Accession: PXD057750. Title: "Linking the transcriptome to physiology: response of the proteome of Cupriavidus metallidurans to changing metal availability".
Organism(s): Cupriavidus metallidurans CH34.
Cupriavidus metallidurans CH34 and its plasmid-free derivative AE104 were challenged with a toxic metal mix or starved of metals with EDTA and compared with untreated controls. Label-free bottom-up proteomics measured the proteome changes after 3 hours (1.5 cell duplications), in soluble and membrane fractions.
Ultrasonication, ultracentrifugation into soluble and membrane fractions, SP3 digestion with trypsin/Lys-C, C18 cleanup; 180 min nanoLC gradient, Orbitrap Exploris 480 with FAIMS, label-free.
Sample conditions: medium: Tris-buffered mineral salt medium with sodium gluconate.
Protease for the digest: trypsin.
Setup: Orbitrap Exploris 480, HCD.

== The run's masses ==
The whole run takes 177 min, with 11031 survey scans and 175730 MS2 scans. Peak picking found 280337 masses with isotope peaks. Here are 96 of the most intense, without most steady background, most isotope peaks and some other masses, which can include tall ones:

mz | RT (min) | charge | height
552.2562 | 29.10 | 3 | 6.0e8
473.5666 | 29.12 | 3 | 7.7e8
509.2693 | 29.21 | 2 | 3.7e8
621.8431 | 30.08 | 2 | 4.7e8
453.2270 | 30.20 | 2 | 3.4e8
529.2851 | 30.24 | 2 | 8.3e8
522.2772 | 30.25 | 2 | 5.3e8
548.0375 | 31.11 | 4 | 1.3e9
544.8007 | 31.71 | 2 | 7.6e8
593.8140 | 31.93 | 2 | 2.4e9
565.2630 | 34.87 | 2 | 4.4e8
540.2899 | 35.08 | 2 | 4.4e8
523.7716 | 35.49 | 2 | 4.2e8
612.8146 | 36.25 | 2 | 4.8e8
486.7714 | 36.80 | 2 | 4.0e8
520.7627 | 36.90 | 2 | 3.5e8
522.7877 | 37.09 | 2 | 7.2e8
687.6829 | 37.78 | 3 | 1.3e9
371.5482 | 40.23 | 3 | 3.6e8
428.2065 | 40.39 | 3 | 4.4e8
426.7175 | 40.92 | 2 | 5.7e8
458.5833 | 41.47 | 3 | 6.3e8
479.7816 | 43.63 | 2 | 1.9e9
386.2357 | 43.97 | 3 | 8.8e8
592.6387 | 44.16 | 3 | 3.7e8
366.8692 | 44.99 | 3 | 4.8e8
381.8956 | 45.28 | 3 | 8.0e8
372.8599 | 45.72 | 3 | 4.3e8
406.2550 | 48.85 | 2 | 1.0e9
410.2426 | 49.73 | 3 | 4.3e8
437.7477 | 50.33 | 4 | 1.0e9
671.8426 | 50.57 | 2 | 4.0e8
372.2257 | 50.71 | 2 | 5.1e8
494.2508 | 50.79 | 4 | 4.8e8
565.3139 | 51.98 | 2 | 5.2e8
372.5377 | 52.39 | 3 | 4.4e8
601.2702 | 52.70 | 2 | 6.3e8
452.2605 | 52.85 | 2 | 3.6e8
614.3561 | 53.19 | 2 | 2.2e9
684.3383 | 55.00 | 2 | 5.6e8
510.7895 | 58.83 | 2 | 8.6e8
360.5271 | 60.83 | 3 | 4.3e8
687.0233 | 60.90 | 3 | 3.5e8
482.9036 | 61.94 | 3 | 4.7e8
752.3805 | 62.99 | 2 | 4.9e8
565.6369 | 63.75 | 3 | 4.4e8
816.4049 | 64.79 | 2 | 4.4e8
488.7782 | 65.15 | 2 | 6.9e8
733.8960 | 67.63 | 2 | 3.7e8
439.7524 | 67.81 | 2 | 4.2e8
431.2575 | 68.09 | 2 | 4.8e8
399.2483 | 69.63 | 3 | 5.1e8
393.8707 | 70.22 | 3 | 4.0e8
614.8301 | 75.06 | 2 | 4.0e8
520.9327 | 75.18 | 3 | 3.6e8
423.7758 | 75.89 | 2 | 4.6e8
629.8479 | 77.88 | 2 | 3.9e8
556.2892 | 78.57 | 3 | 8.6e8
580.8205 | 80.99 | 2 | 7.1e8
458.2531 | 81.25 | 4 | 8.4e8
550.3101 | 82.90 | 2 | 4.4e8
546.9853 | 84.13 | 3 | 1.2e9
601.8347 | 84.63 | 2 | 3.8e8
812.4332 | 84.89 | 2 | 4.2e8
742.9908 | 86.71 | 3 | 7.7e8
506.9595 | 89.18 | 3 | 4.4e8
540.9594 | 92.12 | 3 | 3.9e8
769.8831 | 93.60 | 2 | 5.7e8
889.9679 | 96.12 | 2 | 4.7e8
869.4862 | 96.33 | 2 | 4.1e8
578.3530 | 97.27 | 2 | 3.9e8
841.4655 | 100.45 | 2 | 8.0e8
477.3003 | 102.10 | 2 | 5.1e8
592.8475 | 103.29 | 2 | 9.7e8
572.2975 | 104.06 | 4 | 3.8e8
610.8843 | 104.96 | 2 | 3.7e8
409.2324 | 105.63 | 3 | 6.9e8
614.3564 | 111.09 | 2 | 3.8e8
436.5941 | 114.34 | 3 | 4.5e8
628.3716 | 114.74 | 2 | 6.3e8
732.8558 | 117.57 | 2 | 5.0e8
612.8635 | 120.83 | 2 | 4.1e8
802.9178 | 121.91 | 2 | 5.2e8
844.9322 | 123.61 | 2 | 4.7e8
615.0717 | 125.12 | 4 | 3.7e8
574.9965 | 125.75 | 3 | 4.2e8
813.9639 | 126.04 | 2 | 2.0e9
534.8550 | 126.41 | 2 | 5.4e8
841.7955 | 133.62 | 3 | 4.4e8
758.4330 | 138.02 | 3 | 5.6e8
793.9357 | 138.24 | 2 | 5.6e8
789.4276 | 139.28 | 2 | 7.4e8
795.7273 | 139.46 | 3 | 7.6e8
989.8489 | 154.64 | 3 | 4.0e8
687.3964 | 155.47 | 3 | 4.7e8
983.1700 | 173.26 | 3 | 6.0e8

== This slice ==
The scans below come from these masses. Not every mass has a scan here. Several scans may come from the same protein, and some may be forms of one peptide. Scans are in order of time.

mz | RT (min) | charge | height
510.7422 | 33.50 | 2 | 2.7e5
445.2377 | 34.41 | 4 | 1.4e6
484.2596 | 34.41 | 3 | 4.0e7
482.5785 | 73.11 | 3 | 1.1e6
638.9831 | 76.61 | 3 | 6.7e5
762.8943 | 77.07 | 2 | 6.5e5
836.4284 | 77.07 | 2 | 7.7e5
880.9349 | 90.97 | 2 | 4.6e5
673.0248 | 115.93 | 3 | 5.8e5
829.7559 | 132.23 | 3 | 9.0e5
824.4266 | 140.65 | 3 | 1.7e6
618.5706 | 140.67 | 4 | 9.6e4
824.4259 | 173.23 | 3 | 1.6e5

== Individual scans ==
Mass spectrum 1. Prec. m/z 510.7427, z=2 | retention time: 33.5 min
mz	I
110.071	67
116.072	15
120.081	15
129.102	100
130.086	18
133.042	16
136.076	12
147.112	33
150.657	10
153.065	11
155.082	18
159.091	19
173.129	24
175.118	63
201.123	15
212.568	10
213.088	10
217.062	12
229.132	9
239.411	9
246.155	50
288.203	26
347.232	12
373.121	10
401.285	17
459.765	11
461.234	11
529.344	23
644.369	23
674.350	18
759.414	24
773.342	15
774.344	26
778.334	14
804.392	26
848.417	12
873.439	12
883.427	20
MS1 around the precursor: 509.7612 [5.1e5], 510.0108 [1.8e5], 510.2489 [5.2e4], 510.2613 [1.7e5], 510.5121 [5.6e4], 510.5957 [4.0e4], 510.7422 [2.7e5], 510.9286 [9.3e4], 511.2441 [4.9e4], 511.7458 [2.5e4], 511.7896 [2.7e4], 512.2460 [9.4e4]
Best candidate: M[Oxidation]NDDQLLR, probability 0.99
Source protein: Molybdopterin-synthase adenylyltransferase (moeB, Q1LRU1)
Fragment annotation: y1 (175.118) | y2 (288.203) | y3 (401.285) | y4 (529.344) | y5 (644.369) | y7 (873.439)

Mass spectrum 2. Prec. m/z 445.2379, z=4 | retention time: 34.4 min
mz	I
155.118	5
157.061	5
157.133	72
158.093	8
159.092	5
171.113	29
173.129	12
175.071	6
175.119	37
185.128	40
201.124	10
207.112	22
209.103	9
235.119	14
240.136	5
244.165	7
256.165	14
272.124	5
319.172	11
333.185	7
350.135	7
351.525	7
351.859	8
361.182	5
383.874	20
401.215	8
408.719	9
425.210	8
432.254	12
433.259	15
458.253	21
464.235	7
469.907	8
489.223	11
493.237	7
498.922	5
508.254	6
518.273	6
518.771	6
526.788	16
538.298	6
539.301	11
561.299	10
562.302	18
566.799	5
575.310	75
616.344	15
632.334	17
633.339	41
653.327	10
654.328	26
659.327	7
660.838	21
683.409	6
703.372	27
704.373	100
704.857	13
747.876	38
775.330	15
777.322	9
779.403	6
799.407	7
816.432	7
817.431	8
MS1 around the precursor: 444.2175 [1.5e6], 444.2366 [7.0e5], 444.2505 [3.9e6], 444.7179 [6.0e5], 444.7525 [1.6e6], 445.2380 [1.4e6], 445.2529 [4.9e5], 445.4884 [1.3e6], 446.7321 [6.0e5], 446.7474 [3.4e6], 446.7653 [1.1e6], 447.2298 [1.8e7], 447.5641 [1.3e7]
Best candidate: LGLSSGNPHVSTARPER, probability 0.99
Source protein: Pseudouridine synthase (rluE, Q1LJA7)
Fragment annotation: y1 (175.119) | y3 (401.215) | y7 (816.432) | y7^2+ (408.719) | y9^2+ (526.788) | y9^3+ (351.525) | y10^2+ (575.310) | y10^3+ (383.874) | y11^2+ (632.334) | y12^2+ (660.838) | y13^3+ (469.907) | y14^2+ (747.876) | y14^3+ (498.922) | b2 (171.113) | b5 (458.253) | y1-17 (158.093) | y4-18 (539.301) | y7-17 (799.407) | y9-17^2+ (518.273) | b12-18^2+ (566.799) | y9^3+ isotope (351.859) | y9-17^2+ isotope (518.771)
Probable second peptide in the scan: ALAAEIGSR, charge 2, m/z 444.25; its peaks: b2 (185.128) | b3 (256.165) | y3 (319.172) | y4 (432.254) | y5 (561.299) | y7 (703.372)

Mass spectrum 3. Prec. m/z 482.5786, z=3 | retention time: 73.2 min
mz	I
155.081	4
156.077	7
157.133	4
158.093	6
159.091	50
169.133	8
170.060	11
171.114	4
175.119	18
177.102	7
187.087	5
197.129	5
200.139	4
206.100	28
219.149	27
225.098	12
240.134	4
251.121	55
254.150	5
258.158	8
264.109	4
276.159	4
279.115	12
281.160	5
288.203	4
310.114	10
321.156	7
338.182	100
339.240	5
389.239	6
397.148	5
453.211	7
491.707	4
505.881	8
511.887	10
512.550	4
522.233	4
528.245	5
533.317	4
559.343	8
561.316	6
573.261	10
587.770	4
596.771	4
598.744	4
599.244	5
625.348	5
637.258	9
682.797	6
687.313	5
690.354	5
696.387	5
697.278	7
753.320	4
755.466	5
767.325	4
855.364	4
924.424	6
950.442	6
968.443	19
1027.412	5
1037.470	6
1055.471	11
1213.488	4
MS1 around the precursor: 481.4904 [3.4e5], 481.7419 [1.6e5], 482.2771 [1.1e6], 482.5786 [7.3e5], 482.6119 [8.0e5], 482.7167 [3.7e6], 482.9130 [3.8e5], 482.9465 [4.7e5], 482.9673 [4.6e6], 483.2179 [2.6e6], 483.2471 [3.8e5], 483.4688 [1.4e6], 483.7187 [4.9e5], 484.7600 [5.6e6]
Best candidate: GFVHLAALDEM[Oxidation]AR, probability 0.60; or other, probability 0.40
Source protein: NADH-quinone oxidoreductase subunit D (nuoD, Q1LPW0), if the peptide is right
Fragment annotation: y1 (175.119) | y4 (522.233) | y5 (637.258) | b6 (625.348) | b7 (696.387) | y1-17 (158.093) | y5-64 (573.261) | b2-18 (187.087) | a2 (177.102)

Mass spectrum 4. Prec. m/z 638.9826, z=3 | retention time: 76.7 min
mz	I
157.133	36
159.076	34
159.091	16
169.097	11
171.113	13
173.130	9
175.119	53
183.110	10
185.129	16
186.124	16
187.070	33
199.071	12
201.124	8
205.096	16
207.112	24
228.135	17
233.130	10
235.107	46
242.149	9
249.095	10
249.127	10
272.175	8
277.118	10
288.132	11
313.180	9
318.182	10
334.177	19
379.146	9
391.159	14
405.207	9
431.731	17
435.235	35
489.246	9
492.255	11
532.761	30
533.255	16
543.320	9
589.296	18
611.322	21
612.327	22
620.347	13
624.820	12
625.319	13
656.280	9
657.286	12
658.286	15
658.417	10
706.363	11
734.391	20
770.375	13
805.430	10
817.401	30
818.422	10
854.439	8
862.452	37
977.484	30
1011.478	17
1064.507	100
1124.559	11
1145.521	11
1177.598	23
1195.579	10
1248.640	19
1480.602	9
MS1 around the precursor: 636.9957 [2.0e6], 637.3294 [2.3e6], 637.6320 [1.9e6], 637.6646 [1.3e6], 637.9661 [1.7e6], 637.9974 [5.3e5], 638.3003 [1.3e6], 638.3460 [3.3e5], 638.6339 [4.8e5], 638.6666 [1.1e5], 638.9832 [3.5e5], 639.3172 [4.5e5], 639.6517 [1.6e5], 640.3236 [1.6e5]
Best candidate: GEFGIYAISDGANK[Carbamidomethyl]PYR, probability 0.75; or other, probability 0.25
Source protein: NADH-quinone oxidoreductase subunit D (nuoD, Q1LPW0), if the peptide is right
Fragment annotation: y1 (175.119) | y3 (435.235) | y4 (620.347) | y5 (734.391) | y6 (805.430) | y7 (862.452) | y7^2+ (431.731) | y8 (977.484) | y8^2+ (489.246) | y9 (1064.507) | y9^2+ (532.761) | y10 (1177.598) | y10^2+ (589.296) | y11 (1248.640) | y11^2+ (624.820) | y12^2+ (706.363) | b2 (187.070) | b4 (391.159) | a2 (159.076) | internal AI-28 (157.133) | internal GI (171.113) | internal IS-28 (173.130) | internal AI (185.129) | internal IS (201.124) | internal FG (205.096) | internal YA-28 (207.112) | internal YA (235.107) | internal EF (277.118) | internal FGI (318.182) | internal GIY (334.177) | y11^2+ isotope (625.319)

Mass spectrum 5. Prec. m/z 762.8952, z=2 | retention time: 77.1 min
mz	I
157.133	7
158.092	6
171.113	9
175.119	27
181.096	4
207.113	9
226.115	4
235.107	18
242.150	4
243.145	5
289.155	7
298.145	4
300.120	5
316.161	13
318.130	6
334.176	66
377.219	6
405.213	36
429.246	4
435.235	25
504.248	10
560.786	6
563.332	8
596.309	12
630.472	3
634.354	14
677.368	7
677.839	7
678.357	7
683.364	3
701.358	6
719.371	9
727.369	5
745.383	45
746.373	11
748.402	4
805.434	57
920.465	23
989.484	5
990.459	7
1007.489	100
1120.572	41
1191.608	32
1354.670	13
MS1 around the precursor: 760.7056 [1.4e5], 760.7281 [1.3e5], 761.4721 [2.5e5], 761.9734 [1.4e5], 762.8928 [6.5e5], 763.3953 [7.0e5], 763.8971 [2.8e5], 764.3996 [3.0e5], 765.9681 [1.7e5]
Best candidate: GIYAISDGANKPYR, probability 0.99
Source protein: NADH-quinone oxidoreductase subunit D (nuoD, Q1LPW0)
Fragment annotation: y1 (175.119) | y3 (435.235) | y4 (563.332) | y5 (677.368) | y6 (748.402) | y7 (805.434) | y8 (920.465) | y9 (1007.489) | y9^2+ (504.248) | y10 (1120.572) | y10^2+ (560.786) | y11 (1191.608) | y11^2+ (596.309) | y12 (1354.670) | y12^2+ (677.839) | b2 (171.113) | b3 (334.176) | b4 (405.213) | y1-17 (158.092) | y9-18 (989.484) | y9-17 (990.459) | b3-18 (316.161) | a4 (377.219) | internal YA-28 (207.113) | internal YA (235.107) | internal NK (243.145)

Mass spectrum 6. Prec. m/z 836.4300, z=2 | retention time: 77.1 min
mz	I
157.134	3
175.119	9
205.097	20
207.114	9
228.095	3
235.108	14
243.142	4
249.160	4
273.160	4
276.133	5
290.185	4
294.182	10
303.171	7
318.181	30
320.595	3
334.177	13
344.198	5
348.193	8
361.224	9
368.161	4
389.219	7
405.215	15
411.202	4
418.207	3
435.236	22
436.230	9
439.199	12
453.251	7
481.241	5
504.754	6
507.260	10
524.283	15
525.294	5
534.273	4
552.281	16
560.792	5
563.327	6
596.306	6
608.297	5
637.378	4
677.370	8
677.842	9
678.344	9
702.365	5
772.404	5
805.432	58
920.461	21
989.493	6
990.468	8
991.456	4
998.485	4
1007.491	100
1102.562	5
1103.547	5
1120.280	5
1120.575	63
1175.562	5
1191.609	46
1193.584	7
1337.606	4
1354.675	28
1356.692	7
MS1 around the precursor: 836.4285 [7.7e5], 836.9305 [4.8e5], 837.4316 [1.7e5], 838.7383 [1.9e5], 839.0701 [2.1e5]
Against scan 5, this peptide measures about 147.07 Da heavier. The two peak together, so the shorter may have broken off the longer in the ion source. Shared peaks include scan 5's y8, y9, y10, y10^2+, y11, y11^2+, y12 and y12^2+. Moved by the same mass: that scan's b2 to 318.181 (b3 here), b3 to 481.241 (b4 here), b4 to 552.281 (b5 here).
Best candidate: FGIYAISDGANKPYR, probability 0.99
Source protein: NADH-quinone oxidoreductase subunit D (nuoD, Q1LPW0)
Fragment annotation: y1 (175.119) | y3 (435.236) | y4 (563.327) | y5 (677.370) | y7 (805.432) | y8 (920.461) | y9 (1007.491) | y10 (1120.575) | y10^2+ (560.792) | y11 (1191.609) | y11^2+ (596.306) | y12 (1354.675) | y12^2+ (677.842) | b2 (205.097) | b3 (318.181) | b4 (481.241) | b5 (552.281) | y3-17 (418.207) | y9-17 (990.468) | y10-18 (1102.562) | y10-17 (1103.547) | b5-18 (534.273) | a3 (290.185) | a4 (453.251) | a5 (524.283) | internal YA-28 (207.114) | internal YA (235.108) | internal GIY (334.177) | internal IYA (348.193) | internal KPY (389.219) | internal GIYA (405.215) | y12^2+ isotope (678.344)

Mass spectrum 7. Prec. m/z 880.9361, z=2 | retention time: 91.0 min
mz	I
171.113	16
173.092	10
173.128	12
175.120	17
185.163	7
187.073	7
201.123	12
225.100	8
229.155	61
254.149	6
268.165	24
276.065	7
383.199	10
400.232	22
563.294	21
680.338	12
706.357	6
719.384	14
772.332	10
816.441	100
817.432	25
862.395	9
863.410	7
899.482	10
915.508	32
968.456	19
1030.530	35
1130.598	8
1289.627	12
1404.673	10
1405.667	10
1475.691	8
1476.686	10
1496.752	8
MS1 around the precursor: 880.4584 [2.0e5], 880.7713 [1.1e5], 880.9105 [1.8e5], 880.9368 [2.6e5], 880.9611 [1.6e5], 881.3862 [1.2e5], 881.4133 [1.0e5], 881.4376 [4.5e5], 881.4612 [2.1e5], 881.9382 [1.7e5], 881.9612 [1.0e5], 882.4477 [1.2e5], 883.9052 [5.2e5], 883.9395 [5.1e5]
Best candidate: ATLADC[Carbamidomethyl]VDVPGVYPAGR, probability 0.99
Source protein: Pseudouridine synthase (rluE, Q1LJA7)
Fragment annotation: y1 (175.120) | y4 (400.232) | y5 (563.294) | y7 (719.384) | y8 (816.441) | y9 (915.508) | y10 (1030.530) | y12 (1289.627) | y13 (1404.673) | y14 (1475.691) | b2 (173.092) | y4-17 (383.199) | b3-18 (268.165) | internal AD (187.073) | internal VPG (254.149) | internal DC[Carbamidomethyl] (276.065) | y13 isotope (1405.667) | y14 isotope (1476.686)

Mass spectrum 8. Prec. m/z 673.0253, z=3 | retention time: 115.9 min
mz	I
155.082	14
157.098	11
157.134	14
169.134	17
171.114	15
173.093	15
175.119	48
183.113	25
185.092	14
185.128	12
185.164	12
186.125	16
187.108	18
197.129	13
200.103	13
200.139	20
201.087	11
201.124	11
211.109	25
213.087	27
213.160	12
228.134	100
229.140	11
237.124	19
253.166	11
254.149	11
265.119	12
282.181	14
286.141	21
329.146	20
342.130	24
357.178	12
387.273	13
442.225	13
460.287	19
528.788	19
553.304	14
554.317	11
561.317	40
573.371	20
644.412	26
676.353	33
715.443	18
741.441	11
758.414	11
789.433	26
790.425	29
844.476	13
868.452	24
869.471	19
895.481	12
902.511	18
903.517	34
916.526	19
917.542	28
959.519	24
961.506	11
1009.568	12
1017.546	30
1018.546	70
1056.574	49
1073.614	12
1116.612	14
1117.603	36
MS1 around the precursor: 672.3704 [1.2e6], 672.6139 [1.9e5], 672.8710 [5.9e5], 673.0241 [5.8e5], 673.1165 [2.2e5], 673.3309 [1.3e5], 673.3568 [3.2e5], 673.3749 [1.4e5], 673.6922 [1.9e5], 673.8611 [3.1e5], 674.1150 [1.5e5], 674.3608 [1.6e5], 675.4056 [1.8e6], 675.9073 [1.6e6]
Best candidate: TYLAQVEGVPDEAALATLR, probability 0.99
Source protein: Pseudouridine synthase (rluE, Q1LJA7)
Fragment annotation: y1 (175.119) | y4 (460.287) | y5 (573.371) | y6 (644.412) | y7 (715.443) | y8 (844.476) | y9 (959.519) | y10 (1056.574) | y10^2+ (528.788) | b2 (265.119) | b6 (676.353) | b9 (961.506) | y3-18^2+ (186.125) | y17-17^2+ (868.452) | a2 (237.124) | internal GVP (254.149) | internal VEG (286.141) | internal PDE (342.130) | internal QVE (357.178)

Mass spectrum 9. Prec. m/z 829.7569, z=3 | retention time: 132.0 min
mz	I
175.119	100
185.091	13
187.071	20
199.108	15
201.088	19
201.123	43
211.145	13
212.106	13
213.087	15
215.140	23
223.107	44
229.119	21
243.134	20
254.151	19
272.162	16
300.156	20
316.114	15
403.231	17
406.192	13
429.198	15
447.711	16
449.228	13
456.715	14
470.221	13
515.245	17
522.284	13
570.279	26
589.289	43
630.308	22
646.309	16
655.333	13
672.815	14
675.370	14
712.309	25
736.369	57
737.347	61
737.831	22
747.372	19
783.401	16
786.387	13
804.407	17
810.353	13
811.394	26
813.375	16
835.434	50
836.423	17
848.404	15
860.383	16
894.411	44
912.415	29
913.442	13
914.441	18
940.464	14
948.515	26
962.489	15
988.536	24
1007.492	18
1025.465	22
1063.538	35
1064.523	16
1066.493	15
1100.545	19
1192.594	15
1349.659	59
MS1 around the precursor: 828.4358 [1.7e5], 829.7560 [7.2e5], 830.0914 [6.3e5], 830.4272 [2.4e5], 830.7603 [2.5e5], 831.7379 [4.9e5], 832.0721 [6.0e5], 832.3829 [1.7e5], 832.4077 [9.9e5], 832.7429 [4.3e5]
Best candidate: GHM[Oxidation]IADAVTIIGTQDIVFGEIDR, probability 0.99
Source protein: NADH-quinone oxidoreductase subunit D (nuoD, Q1LPW0)
Fragment annotation: y1 (175.119) | y3 (403.231) | y5 (589.289) | y6 (736.369) | y7 (835.434) | y8 (948.515) | y9 (1063.538) | y12 (1349.659) | b7 (712.309) | b8^2+ (406.192) | b9 (912.415) | b9^2+ (456.715) | y4-17 (515.245) | b9-18 (894.411) | b9-18^2+ (447.711) | b10-18 (1007.492) | internal AVT-18 (254.151) | internal AVT (272.162) | internal IAD (300.156)

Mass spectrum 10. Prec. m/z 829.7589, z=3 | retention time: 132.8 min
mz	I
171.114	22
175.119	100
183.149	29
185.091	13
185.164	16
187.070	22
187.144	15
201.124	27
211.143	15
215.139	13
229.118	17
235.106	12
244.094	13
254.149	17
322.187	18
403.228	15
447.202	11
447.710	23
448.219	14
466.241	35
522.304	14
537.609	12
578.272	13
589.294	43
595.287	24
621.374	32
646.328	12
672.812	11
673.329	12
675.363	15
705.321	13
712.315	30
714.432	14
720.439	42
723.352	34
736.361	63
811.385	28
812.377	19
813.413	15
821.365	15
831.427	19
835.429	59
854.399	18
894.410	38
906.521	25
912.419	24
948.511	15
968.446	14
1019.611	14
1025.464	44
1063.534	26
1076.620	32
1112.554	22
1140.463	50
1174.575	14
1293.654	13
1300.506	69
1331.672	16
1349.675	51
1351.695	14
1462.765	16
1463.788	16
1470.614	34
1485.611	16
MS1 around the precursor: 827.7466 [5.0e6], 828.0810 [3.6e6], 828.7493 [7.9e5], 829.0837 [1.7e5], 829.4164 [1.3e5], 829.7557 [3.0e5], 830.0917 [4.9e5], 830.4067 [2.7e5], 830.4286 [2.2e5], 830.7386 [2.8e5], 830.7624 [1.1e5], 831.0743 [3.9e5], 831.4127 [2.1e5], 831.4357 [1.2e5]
The same precursor as scan 9. Recurring here: that scan's y1, y3, y5, y6, y7, y8, y9 and y12.
Best candidate: GHM[Oxidation]IADAVTIIGTQDIVFGEIDR, probability 0.99
Source protein: NADH-quinone oxidoreductase subunit D (nuoD, Q1LPW0)
Fragment annotation: y1 (175.119) | y3 (403.228) | y5 (589.294) | y6 (736.361) | y7 (835.429) | y8 (948.511) | y9 (1063.534) | y12 (1349.675) | y13 (1462.765) | b7 (712.315) | b8 (811.385) | b9 (912.419) | y8-17^2+ (466.241) | y10-17 (1174.575) | y12-18 (1331.672) | b9-18 (894.410) | b9-18^2+ (447.710)
Probable second peptide in the scan: ALHSLVVWLGIC[Carbamidomethyl]DGNMQEGSFR, charge 3, m/z 830.40; its peaks: b3 (322.187) | b5 (522.304) | b6 (621.374) | b7 (720.439) | b8 (906.521) | b10 (1076.620) | y11 (1300.506) | y13 (1470.614)

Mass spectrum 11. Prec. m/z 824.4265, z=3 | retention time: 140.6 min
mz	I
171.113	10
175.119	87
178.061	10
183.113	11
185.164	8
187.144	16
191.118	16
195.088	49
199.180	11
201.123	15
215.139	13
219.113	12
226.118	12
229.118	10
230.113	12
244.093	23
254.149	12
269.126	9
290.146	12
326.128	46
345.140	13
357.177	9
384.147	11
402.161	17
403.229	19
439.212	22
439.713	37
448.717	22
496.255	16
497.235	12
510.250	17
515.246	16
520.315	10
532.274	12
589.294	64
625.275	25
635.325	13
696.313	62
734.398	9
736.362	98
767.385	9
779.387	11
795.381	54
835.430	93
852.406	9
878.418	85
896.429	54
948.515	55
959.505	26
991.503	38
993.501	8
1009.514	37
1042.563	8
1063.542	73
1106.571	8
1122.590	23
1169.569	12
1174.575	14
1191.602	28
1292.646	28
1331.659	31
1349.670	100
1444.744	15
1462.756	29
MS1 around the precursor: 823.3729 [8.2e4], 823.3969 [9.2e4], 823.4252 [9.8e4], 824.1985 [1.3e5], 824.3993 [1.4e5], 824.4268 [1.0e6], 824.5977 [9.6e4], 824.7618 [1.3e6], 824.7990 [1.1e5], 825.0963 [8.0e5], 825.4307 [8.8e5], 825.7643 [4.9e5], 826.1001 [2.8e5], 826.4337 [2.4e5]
Compared with scan 9, the neutral mass is about 15.99 Da lighter. The peaks in common include scan 9's y1, y3, y5, y6, y7, y8, y9 and y12. Shifted by that mass, divided by the ion's charge: that scan's b7 to 696.313, b9 to 896.429, b9^2+ to 448.717.
Best candidate: GHMIADAVTIIGTQDIVFGEIDR, probability 0.99
Source protein: NADH-quinone oxidoreductase subunit D (nuoD, Q1LPW0)
Fragment annotation: y1 (175.119) | y2 (290.146) | y3 (403.229) | y4 (532.274) | y5 (589.294) | y6 (736.362) | y7 (835.430) | y8 (948.515) | y9 (1063.542) | y10 (1191.602) | y11 (1292.646) | y12 (1349.670) | y13 (1462.756) | b2 (195.088) | b3 (326.128) | b4 (439.212) | b5 (510.250) | b6 (625.275) | b7 (696.313) | b8 (795.381) | b9 (896.429) | b9^2+ (448.717) | b10 (1009.514) | b11 (1122.590) | y4-17 (515.246) | y10-17 (1174.575) | y12-18 (1331.659) | y13-18 (1444.744) | b9-18 (878.418) | b9-18^2+ (439.713) | b10-18 (991.503) | b10-18^2+ (496.255) | a8 (767.385) | internal AV (171.113) | internal VT-18 (183.113) | internal TI-28 (187.144) | internal VT (201.123) | internal TI (215.139) | internal DI (229.118) | internal TQ (230.113) | internal QD (244.093) | internal TQD (345.140) | internal QDI (357.177) | internal GTQD (402.161)

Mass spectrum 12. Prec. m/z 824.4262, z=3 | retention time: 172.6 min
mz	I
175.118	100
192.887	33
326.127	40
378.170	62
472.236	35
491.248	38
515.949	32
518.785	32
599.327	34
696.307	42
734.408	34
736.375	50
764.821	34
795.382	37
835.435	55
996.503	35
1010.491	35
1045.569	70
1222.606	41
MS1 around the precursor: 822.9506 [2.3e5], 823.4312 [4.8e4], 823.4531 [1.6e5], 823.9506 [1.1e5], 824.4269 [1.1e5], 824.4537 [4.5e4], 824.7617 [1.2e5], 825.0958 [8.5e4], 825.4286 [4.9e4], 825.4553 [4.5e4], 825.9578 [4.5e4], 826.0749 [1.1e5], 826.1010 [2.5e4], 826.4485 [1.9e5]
The same precursor as scan 11, but 32 min later. The peaks in common include scan 11's b3, b7, b8, y1, y6 and y7.
Best candidate: GHMIADAVTIIGTQDIVFGEIDR, probability 0.90
Source protein: NADH-quinone oxidoreductase subunit D (nuoD, Q1LPW0)
Fragment annotation: y1 (175.118) | y6 (736.375) | y7 (835.435) | b3 (326.127) | b7 (696.307) | b8 (795.382)

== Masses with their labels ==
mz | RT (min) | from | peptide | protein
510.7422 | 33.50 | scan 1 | M[Oxidation]NDDQLLR | moeB
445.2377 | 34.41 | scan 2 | LGLSSGNPHVSTARPER | rluE
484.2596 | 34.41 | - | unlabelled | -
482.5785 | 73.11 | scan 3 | GFVHLAALDEM[Oxidation]AR (uncertain) | nuoD, if the peptide is right
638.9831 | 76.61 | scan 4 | GEFGIYAISDGANK[Carbamidomethyl]PYR (uncertain) | nuoD, if the peptide is right
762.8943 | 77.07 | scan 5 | GIYAISDGANKPYR | nuoD
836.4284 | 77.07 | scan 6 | FGIYAISDGANKPYR | nuoD
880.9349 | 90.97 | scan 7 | ATLADC[Carbamidomethyl]VDVPGVYPAGR | rluE
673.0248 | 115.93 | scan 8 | TYLAQVEGVPDEAALATLR | rluE
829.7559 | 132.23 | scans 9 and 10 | GHM[Oxidation]IADAVTIIGTQDIVFGEIDR | nuoD
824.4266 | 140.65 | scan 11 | GHMIADAVTIIGTQDIVFGEIDR | nuoD
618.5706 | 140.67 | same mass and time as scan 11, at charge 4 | GHMIADAVTIIGTQDIVFGEIDR | nuoD
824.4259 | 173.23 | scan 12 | GHMIADAVTIIGTQDIVFGEIDR | nuoD

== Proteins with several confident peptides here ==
- Scans 2, 7 and 8: 3 peptides of Pseudouridine synthase (rluE, Q1LJA7). These scans cover residues 23-39, 70-88 and 184-200 of its 214 residues.
- Scans 5, 6, 9, 10, 11 and 12: 3 peptides of NADH-quinone oxidoreductase subunit D (nuoD, Q1LPW0). These scans cover residues 361-375 and 395-417 of its 417 residues. Scans 3 and 4 may belong here too.